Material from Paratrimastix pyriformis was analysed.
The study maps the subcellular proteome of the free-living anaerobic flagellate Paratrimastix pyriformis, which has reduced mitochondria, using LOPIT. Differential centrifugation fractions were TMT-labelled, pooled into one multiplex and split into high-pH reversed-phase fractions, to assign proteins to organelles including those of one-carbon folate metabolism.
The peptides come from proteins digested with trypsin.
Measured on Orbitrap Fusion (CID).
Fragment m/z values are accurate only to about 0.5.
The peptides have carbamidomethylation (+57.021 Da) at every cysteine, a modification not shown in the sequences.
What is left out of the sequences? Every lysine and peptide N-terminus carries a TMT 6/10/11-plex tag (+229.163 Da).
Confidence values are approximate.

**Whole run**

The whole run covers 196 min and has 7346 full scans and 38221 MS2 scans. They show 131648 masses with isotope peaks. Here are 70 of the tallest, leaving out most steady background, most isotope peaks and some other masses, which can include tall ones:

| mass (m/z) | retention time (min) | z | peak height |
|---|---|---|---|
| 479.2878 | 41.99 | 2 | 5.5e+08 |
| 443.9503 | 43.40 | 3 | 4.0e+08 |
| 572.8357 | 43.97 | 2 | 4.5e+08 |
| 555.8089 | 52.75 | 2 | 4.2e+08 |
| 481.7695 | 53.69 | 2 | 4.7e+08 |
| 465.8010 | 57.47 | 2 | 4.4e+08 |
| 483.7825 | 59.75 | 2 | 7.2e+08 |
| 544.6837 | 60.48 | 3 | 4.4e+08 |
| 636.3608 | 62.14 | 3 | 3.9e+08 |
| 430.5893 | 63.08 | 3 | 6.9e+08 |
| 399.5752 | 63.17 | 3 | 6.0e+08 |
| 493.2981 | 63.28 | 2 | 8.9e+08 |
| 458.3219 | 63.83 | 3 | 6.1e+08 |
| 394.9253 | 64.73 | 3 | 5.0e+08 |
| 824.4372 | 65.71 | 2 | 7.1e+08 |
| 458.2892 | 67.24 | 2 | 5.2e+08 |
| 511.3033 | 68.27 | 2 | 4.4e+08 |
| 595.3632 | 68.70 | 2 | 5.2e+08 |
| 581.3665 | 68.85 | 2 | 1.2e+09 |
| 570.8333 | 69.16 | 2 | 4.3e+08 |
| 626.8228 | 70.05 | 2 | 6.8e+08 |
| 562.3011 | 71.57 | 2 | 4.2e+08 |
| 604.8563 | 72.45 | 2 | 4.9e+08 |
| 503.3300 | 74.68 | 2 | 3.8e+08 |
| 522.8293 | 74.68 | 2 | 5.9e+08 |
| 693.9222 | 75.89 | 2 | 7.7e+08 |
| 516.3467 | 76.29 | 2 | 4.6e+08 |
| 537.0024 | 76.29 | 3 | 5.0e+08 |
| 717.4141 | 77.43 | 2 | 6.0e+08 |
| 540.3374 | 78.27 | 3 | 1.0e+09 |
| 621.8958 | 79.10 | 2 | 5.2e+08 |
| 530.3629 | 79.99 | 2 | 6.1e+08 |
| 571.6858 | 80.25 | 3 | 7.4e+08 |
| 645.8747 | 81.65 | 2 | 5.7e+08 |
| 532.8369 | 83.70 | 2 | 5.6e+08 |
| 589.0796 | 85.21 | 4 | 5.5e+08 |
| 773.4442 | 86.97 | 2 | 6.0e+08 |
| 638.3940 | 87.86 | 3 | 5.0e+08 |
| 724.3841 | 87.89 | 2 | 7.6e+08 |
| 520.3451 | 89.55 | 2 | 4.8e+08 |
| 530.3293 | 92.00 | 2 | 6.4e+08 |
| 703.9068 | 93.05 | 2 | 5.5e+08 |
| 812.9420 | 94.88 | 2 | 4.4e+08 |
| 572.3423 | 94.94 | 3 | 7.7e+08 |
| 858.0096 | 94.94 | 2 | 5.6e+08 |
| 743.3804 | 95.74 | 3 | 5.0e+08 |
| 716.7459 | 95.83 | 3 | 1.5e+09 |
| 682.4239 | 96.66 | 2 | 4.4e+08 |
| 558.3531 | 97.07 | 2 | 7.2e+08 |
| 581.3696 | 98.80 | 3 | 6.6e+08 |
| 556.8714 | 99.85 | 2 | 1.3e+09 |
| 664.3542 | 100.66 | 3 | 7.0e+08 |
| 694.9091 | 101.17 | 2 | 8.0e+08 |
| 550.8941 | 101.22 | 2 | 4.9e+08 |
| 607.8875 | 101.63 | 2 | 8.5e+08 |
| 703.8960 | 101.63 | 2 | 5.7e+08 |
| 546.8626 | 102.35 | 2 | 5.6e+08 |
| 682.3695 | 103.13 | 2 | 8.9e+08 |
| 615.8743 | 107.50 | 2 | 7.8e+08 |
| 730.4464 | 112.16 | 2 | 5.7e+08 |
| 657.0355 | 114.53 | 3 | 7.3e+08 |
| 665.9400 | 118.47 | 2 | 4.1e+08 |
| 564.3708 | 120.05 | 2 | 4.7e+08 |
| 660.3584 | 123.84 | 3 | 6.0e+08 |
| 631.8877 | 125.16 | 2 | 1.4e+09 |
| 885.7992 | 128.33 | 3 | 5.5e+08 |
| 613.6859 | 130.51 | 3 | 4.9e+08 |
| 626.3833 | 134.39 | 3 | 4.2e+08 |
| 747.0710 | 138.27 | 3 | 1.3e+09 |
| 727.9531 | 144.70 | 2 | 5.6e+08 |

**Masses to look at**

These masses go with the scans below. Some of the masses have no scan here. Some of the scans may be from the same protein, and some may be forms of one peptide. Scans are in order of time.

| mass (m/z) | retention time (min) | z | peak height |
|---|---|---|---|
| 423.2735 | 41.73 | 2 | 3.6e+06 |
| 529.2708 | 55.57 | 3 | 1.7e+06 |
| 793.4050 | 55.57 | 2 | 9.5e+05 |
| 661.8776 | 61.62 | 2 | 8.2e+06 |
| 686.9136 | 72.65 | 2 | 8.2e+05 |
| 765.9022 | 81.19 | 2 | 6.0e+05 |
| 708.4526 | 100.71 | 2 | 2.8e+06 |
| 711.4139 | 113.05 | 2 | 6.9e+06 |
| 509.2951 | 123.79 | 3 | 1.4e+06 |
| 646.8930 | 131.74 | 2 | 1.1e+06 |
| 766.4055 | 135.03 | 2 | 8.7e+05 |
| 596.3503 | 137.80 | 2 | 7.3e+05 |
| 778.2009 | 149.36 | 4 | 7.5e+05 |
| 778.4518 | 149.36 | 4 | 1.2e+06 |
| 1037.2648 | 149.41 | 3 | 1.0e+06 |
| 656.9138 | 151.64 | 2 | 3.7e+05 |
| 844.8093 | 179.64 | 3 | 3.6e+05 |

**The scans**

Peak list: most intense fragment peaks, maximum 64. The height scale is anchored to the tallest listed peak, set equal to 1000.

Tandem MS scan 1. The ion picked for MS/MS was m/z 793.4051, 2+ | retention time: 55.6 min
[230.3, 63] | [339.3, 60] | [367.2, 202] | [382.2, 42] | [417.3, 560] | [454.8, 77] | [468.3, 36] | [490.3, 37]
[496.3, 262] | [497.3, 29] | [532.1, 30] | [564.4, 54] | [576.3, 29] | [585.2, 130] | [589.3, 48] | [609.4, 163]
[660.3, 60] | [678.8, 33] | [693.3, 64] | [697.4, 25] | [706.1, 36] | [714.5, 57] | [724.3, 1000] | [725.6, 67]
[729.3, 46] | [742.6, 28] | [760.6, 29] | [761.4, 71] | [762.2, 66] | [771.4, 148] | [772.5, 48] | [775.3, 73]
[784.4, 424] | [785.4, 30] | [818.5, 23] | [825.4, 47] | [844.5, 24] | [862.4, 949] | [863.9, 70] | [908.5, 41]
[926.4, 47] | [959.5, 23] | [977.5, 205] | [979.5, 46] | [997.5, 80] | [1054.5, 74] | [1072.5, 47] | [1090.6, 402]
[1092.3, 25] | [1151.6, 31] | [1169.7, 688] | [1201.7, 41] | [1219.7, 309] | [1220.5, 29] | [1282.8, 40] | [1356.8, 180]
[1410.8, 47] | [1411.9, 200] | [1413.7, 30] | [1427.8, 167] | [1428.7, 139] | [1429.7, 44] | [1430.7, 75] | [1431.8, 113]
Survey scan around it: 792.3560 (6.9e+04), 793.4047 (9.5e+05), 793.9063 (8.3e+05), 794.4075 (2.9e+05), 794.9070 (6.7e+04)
Suggested sequence: HEIDTTAGDLER
Certainty: 0.99
From: FMP27/BLTP2/Hobbit GFWDK motif-containing RBG unit domain-containing protein (PAPYR_8080, A0ABQ8UFG2)
Assignments: a1 (339.3), b1 (367.2), y3 (417.3), a2 (468.3), b2 (496.3), b2 isotope (497.3), b9^2 (585.2), y5 (589.3), b3 (609.4), y6 (660.3), b4 (724.3), y7 (761.4), precursor-18^2 (784.4), b5 (825.4), y8-18 (844.5), y8 (862.4), b6-18 (908.5), b6 (926.4), y9-18 (959.5), y9 (977.5), b7-18 (979.5), b7 (997.5), b8 (1054.5), y10-18 (1072.5), y10 (1090.6), b9-18 (1151.6), b9 (1169.7), y11-18 (1201.7), y11 (1219.7), y11 isotope (1220.5), b11 (1411.9)

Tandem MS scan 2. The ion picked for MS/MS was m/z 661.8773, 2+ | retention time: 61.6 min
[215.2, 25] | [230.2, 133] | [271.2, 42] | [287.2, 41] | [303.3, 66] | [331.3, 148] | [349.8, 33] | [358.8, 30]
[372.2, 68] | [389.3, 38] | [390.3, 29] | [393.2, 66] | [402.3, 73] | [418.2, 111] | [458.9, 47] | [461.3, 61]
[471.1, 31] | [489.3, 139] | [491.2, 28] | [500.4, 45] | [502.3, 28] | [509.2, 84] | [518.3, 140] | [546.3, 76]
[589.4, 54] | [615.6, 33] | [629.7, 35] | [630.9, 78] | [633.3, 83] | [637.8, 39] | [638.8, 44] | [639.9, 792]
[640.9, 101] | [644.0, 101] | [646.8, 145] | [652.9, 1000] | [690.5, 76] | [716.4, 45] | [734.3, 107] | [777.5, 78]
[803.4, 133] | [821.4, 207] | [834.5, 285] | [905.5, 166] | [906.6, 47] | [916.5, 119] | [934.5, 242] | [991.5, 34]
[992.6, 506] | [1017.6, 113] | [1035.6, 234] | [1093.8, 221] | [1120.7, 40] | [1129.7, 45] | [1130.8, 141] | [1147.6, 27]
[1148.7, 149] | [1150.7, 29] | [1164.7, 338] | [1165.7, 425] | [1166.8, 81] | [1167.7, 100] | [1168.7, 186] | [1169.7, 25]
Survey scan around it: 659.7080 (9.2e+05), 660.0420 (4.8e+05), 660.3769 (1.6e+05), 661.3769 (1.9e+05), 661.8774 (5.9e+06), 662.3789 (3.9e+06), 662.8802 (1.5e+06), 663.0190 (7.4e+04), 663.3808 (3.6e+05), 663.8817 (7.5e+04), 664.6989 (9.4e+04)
Suggested sequence: TSAGSTSITLR
Certainty: 0.99
From: Adhesin domain-containing protein (PAPYR_3462, A0ABQ8USU1)
Assignments: y2-17 (271.2), a1 (303.3), b1 (331.3), y3-17 (372.2), y3 (389.3), b2 (418.2), a3 (461.3), b3 (489.3), y4 (502.3), a4 (518.3), b4 (546.3), y5 (589.4), b5 (633.3), precursor-18^2 (652.9), y6 (690.5), b6-18 (716.4), b6 (734.3), y7 (777.5), b7-18 (803.4), b7 (821.4), y8 (834.5), y9 (905.5), b8-18 (916.5), b8 (934.5), y10 (992.6), b9-18 (1017.6), b9 (1035.6), a10 (1120.7), b10 (1148.7)

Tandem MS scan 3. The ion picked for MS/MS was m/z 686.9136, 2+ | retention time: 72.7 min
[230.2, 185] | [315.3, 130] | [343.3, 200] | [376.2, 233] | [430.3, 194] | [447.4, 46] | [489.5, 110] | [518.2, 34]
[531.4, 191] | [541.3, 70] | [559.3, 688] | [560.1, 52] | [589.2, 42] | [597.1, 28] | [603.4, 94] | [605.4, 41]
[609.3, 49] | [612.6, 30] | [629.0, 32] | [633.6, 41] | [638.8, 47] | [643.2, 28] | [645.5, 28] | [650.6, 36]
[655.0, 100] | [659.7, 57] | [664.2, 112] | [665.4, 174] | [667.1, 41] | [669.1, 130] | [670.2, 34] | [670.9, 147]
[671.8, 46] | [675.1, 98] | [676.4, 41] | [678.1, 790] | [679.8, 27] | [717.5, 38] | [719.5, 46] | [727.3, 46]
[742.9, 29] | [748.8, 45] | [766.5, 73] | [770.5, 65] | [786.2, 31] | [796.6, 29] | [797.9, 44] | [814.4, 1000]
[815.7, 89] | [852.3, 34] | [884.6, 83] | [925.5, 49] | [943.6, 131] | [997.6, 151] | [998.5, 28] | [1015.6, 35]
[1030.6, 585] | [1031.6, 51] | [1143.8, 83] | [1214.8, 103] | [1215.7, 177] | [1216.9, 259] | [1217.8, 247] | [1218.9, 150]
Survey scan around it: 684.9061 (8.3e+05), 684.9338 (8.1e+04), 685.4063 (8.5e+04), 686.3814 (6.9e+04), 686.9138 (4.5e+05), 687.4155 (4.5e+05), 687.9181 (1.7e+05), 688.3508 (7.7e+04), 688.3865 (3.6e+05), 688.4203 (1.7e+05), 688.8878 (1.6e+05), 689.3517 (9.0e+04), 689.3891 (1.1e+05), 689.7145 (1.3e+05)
Suggested sequence: ISEPNNLK
Certainty: 0.99
From: Calcium-binding protein 39 (PAPYR_3009, A0ABQ8UNK6)
Assignments: a1 (315.3), b1 (343.3), y1 (376.2), b2 (430.3), y2 (489.5), a3 (531.4), b3-18 (541.3), b3 (559.3), b3 isotope (560.1), y3 (603.4), precursor-18^2 (678.1), y4 (717.5), b5 (770.5), y5-18 (796.6), y5 (814.4), b6 (884.6), y6-18 (925.5), y6 (943.6), b7 (997.6), b7 isotope (998.5), y7 (1030.6), y7 isotope (1031.6)

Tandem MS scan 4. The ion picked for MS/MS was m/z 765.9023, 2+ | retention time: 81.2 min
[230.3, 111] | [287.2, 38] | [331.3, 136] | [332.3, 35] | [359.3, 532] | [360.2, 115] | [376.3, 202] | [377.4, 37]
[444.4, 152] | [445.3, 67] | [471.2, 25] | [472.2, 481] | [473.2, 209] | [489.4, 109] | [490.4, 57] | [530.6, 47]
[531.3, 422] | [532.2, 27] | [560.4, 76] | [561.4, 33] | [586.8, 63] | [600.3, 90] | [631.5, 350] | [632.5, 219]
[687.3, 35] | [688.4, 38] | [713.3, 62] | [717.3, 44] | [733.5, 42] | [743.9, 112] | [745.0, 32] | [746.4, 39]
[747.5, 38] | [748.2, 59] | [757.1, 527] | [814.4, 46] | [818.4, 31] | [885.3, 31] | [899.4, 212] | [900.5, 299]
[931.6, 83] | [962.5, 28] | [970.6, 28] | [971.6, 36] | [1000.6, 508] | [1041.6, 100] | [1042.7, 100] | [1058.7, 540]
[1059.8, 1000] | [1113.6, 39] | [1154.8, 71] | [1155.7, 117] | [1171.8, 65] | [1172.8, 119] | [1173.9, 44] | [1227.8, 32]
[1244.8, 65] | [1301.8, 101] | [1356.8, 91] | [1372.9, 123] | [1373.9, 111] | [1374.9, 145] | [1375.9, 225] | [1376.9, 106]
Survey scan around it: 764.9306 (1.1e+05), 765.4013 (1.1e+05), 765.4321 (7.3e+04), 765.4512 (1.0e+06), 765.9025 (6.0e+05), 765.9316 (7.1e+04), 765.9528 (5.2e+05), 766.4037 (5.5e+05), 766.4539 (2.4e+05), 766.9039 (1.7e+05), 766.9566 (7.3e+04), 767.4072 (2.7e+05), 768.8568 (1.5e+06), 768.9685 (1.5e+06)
Suggested sequence: GPSELTADLNER
Certainty: 0.99
From: Phosphatase family protein (PAPYR_1434, A0ABQ8UZL3)
Assignments: y6^2 (359.3), b3 (471.2), y4 (531.3), y4 isotope (532.2), b4 (600.3), b5 (713.3), y6 (717.3), precursor-18^2 (757.1), b6 (814.4), y7 (818.4), b7 (885.3), y8 (931.6), b8 (1000.6), b9 (1113.6), b10 (1227.8), y11 (1244.8), b11 (1356.8)

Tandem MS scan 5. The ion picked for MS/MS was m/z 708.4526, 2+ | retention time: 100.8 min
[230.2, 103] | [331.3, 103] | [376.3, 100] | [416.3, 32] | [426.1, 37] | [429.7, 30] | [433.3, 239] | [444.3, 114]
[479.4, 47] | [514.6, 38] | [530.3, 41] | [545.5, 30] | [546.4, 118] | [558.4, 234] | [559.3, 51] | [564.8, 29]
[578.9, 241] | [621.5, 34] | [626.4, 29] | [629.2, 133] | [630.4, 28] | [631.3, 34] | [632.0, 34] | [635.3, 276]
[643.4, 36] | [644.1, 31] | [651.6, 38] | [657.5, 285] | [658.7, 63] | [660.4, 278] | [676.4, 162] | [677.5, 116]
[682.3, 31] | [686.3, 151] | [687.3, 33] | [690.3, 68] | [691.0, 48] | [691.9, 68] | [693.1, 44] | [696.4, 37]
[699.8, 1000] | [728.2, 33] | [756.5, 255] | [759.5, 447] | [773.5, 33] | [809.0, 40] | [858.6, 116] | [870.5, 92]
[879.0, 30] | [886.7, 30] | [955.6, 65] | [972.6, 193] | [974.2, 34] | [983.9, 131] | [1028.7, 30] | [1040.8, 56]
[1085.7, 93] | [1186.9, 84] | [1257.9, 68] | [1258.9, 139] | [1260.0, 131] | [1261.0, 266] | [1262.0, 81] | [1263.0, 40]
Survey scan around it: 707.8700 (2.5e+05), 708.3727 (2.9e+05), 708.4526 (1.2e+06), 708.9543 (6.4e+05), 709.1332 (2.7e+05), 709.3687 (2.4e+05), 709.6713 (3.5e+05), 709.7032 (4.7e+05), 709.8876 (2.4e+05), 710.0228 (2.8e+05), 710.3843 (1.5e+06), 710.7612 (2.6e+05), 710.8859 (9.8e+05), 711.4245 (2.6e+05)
Suggested sequence: TLNVVNLGK
Certainty: 0.99
From: Phosphatase family protein (PAPYR_1434, A0ABQ8UZL3)
Assignments: b1 (331.3), y1 (376.3), y2 (433.3), b2 (444.3), y3 (546.4), b3 (558.4), b3 isotope (559.3), y4-17 (643.4), b4 (657.5), y4 (660.4), precursor-18^2 (699.8), b5 (756.5), y5 (759.5), y6 (858.6), b6 (870.5), y7 (972.6), b8 (1040.8), y8 (1085.7)

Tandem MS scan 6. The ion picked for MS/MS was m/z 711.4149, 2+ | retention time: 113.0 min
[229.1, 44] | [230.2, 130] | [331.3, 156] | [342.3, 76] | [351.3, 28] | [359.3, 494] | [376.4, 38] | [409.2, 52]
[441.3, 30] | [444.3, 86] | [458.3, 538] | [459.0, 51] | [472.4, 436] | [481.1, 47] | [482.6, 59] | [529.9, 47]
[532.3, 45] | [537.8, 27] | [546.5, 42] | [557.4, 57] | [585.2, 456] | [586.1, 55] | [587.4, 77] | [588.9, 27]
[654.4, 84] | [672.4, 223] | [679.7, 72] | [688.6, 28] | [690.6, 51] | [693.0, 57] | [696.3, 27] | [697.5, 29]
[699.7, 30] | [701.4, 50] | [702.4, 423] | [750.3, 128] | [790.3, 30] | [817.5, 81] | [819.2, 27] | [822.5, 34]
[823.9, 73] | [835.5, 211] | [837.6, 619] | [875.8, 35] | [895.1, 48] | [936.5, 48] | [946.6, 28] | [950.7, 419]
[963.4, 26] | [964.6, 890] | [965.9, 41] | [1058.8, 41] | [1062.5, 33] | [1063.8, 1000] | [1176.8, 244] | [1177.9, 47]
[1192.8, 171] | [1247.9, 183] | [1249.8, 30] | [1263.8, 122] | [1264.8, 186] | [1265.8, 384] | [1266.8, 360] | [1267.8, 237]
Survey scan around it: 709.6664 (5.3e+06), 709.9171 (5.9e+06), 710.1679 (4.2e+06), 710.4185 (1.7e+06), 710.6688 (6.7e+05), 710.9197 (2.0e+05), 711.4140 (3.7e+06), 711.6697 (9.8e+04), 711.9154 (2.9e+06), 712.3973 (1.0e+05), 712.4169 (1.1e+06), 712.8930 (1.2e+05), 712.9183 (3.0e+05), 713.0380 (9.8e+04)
Suggested sequence: ELLSYEVLAR
Certainty: 0.99
From: Calcium-binding protein 39 (PAPYR_3009, A0ABQ8UNK6)
Assignments: y2-17 (229.1), a1 (331.3), y3-17 (342.3), y3 or b1 (359.3), y4-17 (441.3), a2 (444.3), y4 (458.3), b2 (472.4), a3 (557.4), b3 (585.2), b3 isotope (586.1), y5 (587.4), b4-18 (654.4), b4 (672.4), precursor-18^2 (702.4), y6 (750.3), b5-18 (817.5), b5 (835.5), y7 (837.6), b6-18 (946.6), y8 (950.7), b6 (964.6), y9 (1063.8), b8 (1176.8), b8 isotope (1177.9), b9 (1247.9)

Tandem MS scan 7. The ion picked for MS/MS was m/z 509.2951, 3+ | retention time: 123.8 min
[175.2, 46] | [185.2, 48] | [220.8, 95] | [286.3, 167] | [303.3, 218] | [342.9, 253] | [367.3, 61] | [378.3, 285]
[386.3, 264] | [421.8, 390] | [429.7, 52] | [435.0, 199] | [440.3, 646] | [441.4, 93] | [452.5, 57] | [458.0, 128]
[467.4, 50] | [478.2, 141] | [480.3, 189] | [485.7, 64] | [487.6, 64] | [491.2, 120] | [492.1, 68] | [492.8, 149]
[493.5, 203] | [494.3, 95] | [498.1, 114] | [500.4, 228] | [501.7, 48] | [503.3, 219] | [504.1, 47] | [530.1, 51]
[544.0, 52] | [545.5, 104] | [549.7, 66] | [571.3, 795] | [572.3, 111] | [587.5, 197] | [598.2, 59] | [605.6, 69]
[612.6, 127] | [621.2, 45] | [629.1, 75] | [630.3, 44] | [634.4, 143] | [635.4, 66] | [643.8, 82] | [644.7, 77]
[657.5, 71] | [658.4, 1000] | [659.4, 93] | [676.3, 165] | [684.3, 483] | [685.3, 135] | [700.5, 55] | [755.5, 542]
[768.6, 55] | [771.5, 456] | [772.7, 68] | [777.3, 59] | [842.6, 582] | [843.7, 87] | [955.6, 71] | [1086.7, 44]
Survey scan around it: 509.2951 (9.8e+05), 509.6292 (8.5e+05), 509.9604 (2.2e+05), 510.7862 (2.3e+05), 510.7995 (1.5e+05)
Suggested sequence: LDSLIAIMHQR
Certainty: 0.99
From: FMP27/BLTP2/Hobbit GFWDK motif-containing RBG unit domain-containing protein (PAPYR_8080, A0ABQ8UFG2)
Assignments: y1 (175.2), y3^2 (220.8), y4^2 or y2-17 (286.3), y2 (303.3), y5^2 (342.9), y6^2 (378.3), b5^2 (386.3), b6^2 (421.8), y7^2 (435.0), y3 (440.3), y3 isotope (441.4), b7^2 (478.2), y8^2 (491.2), precursor-18^3 (503.3), b8^2 (544.0), b3 (545.5), y4 (571.3), y4 isotope (572.3), b9^2 (612.6), b4 (658.4), b4 isotope (659.4), b10^2 (676.3), y5 (684.3), y5 isotope (685.3), y6 (755.5), b5 (771.5), b6 (842.6), b6 isotope (843.7), b7 (955.6), b8 (1086.7)

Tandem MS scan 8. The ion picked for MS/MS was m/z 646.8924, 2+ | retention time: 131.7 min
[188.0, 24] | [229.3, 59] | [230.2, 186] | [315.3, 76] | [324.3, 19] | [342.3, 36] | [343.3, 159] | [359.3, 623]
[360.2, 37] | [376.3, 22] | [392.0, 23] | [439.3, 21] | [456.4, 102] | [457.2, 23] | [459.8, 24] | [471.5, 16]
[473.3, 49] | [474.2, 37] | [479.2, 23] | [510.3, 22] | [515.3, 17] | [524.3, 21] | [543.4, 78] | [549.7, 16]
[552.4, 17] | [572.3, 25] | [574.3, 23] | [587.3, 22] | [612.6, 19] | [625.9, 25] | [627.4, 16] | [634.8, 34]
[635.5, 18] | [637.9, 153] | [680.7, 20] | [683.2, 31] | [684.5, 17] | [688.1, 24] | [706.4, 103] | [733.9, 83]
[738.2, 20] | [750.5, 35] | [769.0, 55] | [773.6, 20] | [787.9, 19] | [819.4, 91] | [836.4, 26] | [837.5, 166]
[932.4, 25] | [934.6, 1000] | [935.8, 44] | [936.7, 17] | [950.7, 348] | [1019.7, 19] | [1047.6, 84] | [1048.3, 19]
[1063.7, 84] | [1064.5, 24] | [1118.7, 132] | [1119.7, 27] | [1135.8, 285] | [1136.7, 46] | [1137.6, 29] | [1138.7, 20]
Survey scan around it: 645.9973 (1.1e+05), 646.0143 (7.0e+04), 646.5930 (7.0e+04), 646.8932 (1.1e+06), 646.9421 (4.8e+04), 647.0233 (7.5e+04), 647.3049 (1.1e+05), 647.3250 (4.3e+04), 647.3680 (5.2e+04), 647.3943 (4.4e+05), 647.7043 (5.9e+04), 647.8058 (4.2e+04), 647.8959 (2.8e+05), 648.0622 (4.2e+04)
Relative to scan 6, the neutral mass is about 129.05 Da lighter. The peaks in common include scan 6's y6, y7 and y8. Moved by the same mass: that scan's b2 to 343.3 (b1 here), b3 to 456.4 (b2 here), b4 to 543.4 (b3 here), b5 to 706.4 (b4 here), b8 to 1047.6 (b7 here).
Suggested sequence: LLSYEVLAR
Certainty: 0.99
From: Calcium-binding protein 39 (PAPYR_3009, A0ABQ8UNK6)
Assignments: y2-17 (229.3), a1 (315.3), y3-17 (342.3), b1 (343.3), y3 (359.3), y3 isotope (360.2), b2 (456.4), b2 isotope (457.2), b3 (543.4), precursor-18^2 (637.9), b4 (706.4), y6 (750.5), y7-18 (819.4), y7 (837.5), b6 (934.6), y8 (950.7), b7 (1047.6), b8 (1118.7), b8 isotope (1119.7)

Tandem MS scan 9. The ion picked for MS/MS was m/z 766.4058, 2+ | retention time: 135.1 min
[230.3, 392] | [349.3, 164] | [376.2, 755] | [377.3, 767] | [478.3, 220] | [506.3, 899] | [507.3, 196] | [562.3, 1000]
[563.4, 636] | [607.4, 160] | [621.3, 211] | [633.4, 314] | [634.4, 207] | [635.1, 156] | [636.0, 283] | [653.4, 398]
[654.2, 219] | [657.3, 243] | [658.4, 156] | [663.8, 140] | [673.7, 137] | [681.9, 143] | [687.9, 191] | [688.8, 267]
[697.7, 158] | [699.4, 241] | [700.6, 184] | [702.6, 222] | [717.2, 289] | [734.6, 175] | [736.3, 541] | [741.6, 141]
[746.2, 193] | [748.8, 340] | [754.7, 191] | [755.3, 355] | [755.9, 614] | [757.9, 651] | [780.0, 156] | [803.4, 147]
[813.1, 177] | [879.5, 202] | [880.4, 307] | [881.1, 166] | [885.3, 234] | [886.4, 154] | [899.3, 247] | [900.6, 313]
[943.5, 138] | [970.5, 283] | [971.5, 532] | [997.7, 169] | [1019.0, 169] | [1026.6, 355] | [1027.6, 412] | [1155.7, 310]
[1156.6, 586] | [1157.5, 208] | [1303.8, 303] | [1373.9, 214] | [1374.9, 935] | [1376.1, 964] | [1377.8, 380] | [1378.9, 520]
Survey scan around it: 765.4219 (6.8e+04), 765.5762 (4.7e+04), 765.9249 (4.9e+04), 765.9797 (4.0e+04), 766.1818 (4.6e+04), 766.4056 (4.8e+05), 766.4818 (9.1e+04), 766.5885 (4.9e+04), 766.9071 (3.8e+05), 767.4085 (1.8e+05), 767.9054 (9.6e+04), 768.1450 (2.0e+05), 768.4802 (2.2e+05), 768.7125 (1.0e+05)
Suggested sequence: FEFDMAWK
Certainty: 0.98
From: FMP27/BLTP2/Hobbit GFWDK motif-containing RBG unit domain-containing protein (PAPYR_8080, A0ABQ8UFG2)
Assignments: a1 (349.3), y1 (376.2), b1 (377.3), a2 (478.3), b2 (506.3), b2 isotope (507.3), y2 (562.3), y3 (633.4), b3 (653.4), b3 isotope (654.2), y5 (879.5), b5 (899.3), b6 (970.5), y6 (1026.6), y7 (1155.7), b7 (1156.6), b7 isotope (1157.5)

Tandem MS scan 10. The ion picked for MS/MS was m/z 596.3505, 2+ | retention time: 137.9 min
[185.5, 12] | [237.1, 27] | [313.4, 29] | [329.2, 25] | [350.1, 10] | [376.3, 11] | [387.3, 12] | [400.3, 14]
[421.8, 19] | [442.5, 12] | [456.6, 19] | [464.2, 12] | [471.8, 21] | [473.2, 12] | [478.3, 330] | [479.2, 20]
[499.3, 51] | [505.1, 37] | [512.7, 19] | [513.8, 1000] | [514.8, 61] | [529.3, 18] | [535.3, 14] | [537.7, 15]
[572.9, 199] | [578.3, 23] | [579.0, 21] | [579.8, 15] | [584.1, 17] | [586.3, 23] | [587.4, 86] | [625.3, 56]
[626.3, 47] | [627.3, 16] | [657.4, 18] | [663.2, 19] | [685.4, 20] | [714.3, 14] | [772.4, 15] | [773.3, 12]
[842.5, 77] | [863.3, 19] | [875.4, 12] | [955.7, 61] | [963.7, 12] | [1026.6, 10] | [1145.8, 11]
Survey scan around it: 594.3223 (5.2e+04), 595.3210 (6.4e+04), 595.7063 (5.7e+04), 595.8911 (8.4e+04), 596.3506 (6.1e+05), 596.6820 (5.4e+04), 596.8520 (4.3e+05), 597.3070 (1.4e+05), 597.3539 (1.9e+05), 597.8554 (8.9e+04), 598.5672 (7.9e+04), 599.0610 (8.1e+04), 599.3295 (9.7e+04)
Suggested sequence: VSLGAGQLAF
Certainty: 0.99
From: FMP27/BLTP2/Hobbit GFWDK motif-containing RBG unit domain-containing protein (PAPYR_8080, A0ABQ8UFG2)
Assignments: y2 (237.1), b1 (329.2), y4 (478.3), y4 isotope (479.2), b4 (586.3), precursor-18^2 (587.4), b5 (657.4), b7 (842.5), b8 (955.7), b9 (1026.6)

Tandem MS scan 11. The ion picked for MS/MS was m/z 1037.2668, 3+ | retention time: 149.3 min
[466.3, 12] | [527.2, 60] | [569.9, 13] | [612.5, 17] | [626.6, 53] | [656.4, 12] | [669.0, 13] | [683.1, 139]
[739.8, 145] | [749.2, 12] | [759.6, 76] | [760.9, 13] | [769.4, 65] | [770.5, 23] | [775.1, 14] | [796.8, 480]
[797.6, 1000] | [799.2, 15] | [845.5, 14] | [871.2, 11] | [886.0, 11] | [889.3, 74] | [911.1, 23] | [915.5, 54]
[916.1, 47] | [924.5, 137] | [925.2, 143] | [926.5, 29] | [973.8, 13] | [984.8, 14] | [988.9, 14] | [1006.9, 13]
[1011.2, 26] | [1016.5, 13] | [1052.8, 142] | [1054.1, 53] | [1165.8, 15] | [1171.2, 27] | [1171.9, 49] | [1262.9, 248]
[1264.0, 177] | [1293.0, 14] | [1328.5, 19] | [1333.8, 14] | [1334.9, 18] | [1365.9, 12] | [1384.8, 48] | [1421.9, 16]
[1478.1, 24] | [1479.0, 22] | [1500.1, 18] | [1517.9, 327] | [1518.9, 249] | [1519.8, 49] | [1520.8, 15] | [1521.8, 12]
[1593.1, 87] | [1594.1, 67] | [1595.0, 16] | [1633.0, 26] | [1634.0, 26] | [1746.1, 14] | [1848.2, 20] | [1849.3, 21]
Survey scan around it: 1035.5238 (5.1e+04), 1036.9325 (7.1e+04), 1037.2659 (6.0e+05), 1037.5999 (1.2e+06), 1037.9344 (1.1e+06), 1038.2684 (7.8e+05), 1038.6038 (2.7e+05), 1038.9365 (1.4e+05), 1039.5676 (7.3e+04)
Suggested sequence: STRPVTLGPLLLDPSAPIPADLEALPAR
Certainty: 0.99
From: FMP27/BLTP2/Hobbit GFWDK motif-containing RBG unit domain-containing protein (PAPYR_8080, A0ABQ8UFG2)
Assignments: b10^2 (626.6), b11^2 (683.1), b12^2 (739.8), y15^2 (759.6), y7 (769.4), b13^2 (796.8), b15^2 (889.3), b16^2 (924.5), y10 (1052.8), y12 (1262.9), y12 isotope (1264.0), b25^2 (1384.8), b12 (1478.1), b12 isotope (1479.0), y15 (1517.9), y15 isotope (1518.9), b13 (1593.1), b13 isotope (1594.1), y16 (1633.0), y16 isotope (1634.0), y17 (1746.1), b16 (1848.2), b16 isotope (1849.3)

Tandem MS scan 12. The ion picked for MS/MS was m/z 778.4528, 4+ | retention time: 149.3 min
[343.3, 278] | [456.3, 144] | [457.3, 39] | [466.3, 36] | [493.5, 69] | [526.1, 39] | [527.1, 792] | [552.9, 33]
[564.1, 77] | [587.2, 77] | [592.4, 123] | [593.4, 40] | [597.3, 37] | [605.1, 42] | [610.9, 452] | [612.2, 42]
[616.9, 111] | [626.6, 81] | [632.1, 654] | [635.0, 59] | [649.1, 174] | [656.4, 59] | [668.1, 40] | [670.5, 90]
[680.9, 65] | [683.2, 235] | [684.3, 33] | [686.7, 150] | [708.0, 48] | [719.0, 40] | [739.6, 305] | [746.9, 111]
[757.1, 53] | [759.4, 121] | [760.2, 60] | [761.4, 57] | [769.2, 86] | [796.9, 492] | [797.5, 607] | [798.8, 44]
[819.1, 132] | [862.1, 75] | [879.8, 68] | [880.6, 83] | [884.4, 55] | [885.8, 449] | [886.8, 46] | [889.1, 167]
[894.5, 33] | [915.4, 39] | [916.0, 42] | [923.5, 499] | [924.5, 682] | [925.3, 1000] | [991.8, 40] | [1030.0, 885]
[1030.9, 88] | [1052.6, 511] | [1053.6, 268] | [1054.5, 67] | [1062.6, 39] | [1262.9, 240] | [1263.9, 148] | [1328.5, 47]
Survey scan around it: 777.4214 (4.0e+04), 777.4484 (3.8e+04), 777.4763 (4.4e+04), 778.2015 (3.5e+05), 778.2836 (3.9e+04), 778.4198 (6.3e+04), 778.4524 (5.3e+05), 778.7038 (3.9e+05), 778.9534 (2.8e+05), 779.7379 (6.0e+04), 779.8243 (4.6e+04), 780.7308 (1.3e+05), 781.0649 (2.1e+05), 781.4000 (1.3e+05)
Suggested sequence: STRPVTLGPLLLDPSAPIPADLEALPAR isolated at M+1
Certainty: 0.90
From: FMP27/BLTP2/Hobbit GFWDK motif-containing RBG unit domain-containing protein (PAPYR_8080, A0ABQ8UFG2)
Assignments: y3 (343.3), y4 (456.3), y4 isotope (457.3), y10^2 or y5 (527.1), b10^2 (626.6), y12^2 (632.1), y6 (656.4), b11^2 (683.2), b12^2 (739.6), y15^2 (759.4), b13^2 (796.9), y8 (884.4), b15^2 (889.1), b16^2 (924.5), b18^2 (1030.0), y10 (1052.6), y10 isotope (1053.6), y12 (1262.9), y12 isotope (1263.9)

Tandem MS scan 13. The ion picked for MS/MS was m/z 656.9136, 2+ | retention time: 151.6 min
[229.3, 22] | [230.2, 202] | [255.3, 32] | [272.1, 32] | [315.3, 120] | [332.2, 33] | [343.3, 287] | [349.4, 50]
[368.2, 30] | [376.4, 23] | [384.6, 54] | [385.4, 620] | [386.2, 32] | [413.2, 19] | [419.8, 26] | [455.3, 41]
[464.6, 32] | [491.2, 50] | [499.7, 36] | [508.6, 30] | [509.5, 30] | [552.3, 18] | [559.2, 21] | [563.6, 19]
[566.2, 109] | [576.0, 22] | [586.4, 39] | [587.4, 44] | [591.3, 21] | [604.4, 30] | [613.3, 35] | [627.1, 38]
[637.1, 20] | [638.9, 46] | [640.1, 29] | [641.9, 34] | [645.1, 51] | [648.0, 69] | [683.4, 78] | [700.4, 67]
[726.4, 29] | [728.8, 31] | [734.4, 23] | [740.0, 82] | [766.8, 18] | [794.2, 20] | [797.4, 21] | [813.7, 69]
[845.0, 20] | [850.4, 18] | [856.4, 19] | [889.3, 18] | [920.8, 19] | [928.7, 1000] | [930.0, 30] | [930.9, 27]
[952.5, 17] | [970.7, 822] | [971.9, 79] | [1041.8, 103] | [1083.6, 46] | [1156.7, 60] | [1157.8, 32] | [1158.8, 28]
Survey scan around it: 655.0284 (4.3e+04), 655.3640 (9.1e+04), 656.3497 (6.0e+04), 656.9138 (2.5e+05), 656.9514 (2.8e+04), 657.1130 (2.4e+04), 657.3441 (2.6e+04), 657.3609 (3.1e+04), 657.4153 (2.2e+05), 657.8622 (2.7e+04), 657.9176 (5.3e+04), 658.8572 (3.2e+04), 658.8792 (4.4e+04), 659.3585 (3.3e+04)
Suggested sequence: LPFLLDLPR
Certainty: 0.99
From: Phosphatase family protein (PAPYR_1434, A0ABQ8UZL3)
Assignments: y2-17 (255.3), y2 (272.1), a1 (315.3), b1 (343.3), y3-17 (368.2), y3 (385.4), y3 isotope (386.2), b3 (587.4), precursor-18^2 (648.0), b4 (700.4), y6 (726.4), b5 (813.7), b6 (928.7), y8 (970.7), b7 (1041.8)

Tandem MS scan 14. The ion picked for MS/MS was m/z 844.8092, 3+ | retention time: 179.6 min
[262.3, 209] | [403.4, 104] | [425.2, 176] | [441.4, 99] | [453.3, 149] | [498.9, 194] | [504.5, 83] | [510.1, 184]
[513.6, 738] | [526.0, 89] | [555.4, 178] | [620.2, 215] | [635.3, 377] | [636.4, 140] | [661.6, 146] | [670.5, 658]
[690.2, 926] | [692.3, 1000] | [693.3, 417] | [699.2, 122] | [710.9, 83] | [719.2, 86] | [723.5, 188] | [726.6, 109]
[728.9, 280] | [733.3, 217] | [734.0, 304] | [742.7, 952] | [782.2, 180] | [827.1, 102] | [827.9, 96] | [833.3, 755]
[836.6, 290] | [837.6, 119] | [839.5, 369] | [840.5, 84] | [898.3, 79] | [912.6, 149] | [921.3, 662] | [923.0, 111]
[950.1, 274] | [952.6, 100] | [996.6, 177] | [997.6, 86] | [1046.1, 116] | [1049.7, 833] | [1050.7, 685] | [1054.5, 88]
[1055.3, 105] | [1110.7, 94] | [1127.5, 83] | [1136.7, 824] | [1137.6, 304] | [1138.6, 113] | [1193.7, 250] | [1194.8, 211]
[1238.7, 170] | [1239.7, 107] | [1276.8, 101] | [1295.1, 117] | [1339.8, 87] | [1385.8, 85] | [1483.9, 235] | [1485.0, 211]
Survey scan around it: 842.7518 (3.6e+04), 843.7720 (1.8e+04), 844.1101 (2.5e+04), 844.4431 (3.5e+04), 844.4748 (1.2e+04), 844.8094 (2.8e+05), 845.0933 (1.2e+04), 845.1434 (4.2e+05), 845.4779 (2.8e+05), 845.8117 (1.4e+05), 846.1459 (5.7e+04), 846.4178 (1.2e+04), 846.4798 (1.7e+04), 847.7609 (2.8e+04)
Suggested sequence: VAIPLLCLETGSPLFGPLYSR
Certainty: 0.99
From: FMP27/BLTP2/Hobbit GFWDK motif-containing RBG unit domain-containing protein (PAPYR_8080, A0ABQ8UFG2)
Assignments: y2 (262.3), y3 (425.2), b3 (513.6), y5 (635.3), y5 isotope (636.4), b10-18^2 (661.6), b10^2 (670.5), b11-18^2 (690.2), y6 (692.3), y6 isotope (693.3), b11^2 (699.2), b5 (723.5), b12^2 (742.7), b13-18^2 (782.2), b6 (836.6), b6 isotope (837.6), y7 (839.5), y7 isotope (840.5), b15^2 (921.3), y8 (952.6), b7 (996.6), b7 isotope (997.6), y9 (1049.7), y9 isotope (1050.7), b18^2 (1054.5), y11 (1193.7), y11 isotope (1194.8), b9 (1238.7), b9 isotope (1239.7), b10 (1339.8), b12 (1483.9), b12 isotope (1485.0)

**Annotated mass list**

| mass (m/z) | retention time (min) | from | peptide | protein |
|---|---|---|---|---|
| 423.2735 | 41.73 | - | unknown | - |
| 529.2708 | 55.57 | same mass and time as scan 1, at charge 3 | HEIDTTAGDLER | FMP27/BLTP2/Hobbit GFWDK motif-containing RBG unit domain-containing protein (A0ABQ8UFG2) |
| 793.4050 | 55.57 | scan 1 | HEIDTTAGDLER | FMP27/BLTP2/Hobbit GFWDK motif-containing RBG unit domain-containing protein (A0ABQ8UFG2) |
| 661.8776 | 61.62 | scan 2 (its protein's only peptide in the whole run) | TSAGSTSITLR | Adhesin domain-containing protein (A0ABQ8USU1) (rests on one peptide) |
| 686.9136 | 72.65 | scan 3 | ISEPNNLK | Calcium-binding protein 39 (A0ABQ8UNK6) |
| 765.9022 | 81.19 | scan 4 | GPSELTADLNER | Phosphatase family protein (A0ABQ8UZL3) |
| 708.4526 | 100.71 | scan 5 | TLNVVNLGK | Phosphatase family protein (A0ABQ8UZL3) |
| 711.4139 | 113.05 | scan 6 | ELLSYEVLAR | Calcium-binding protein 39 (A0ABQ8UNK6) |
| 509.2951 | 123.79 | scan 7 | LDSLIAIMHQR | FMP27/BLTP2/Hobbit GFWDK motif-containing RBG unit domain-containing protein (A0ABQ8UFG2) |
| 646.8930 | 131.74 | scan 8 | LLSYEVLAR | Calcium-binding protein 39 (A0ABQ8UNK6) |
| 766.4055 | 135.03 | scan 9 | FEFDMAWK | FMP27/BLTP2/Hobbit GFWDK motif-containing RBG unit domain-containing protein (A0ABQ8UFG2) |
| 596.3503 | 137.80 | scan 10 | VSLGAGQLAF | FMP27/BLTP2/Hobbit GFWDK motif-containing RBG unit domain-containing protein (A0ABQ8UFG2) |
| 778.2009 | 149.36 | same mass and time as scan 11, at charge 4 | STRPVTLGPLLLDPSAPIPADLEALPAR | FMP27/BLTP2/Hobbit GFWDK motif-containing RBG unit domain-containing protein (A0ABQ8UFG2) |
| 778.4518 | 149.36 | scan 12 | STRPVTLGPLLLDPSAPIPADLEALPAR isolated at M+1 | FMP27/BLTP2/Hobbit GFWDK motif-containing RBG unit domain-containing protein (A0ABQ8UFG2) |
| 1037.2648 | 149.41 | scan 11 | STRPVTLGPLLLDPSAPIPADLEALPAR | FMP27/BLTP2/Hobbit GFWDK motif-containing RBG unit domain-containing protein (A0ABQ8UFG2) |
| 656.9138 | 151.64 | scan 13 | LPFLLDLPR | Phosphatase family protein (A0ABQ8UZL3) |
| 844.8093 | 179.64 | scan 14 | VAIPLLCLETGSPLFGPLYSR | FMP27/BLTP2/Hobbit GFWDK motif-containing RBG unit domain-containing protein (A0ABQ8UFG2) |

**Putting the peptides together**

- Scans 1, 7, 9, 10, 11, 12 and 14: 6 peptides of FMP27/BLTP2/Hobbit GFWDK motif-containing RBG unit domain-containing protein (PAPYR_8080, A0ABQ8UFG2). These scans cover residues 275-295, 548-557, 1441-1468, 2636-2647, 2776-2783 and 2941-2951 of its 3134 residues.
- Scans 3, 6 and 8: 3 peptides of Calcium-binding protein 39 (PAPYR_3009, A0ABQ8UNK6). These scans cover residues 148-157 and 249-256 of its 331 residues.
- Scans 4, 5 and 13: 3 peptides of Phosphatase family protein (PAPYR_1434, A0ABQ8UZL3). These scans cover residues 577-585, 630-641 and 715-723 of its 917 residues.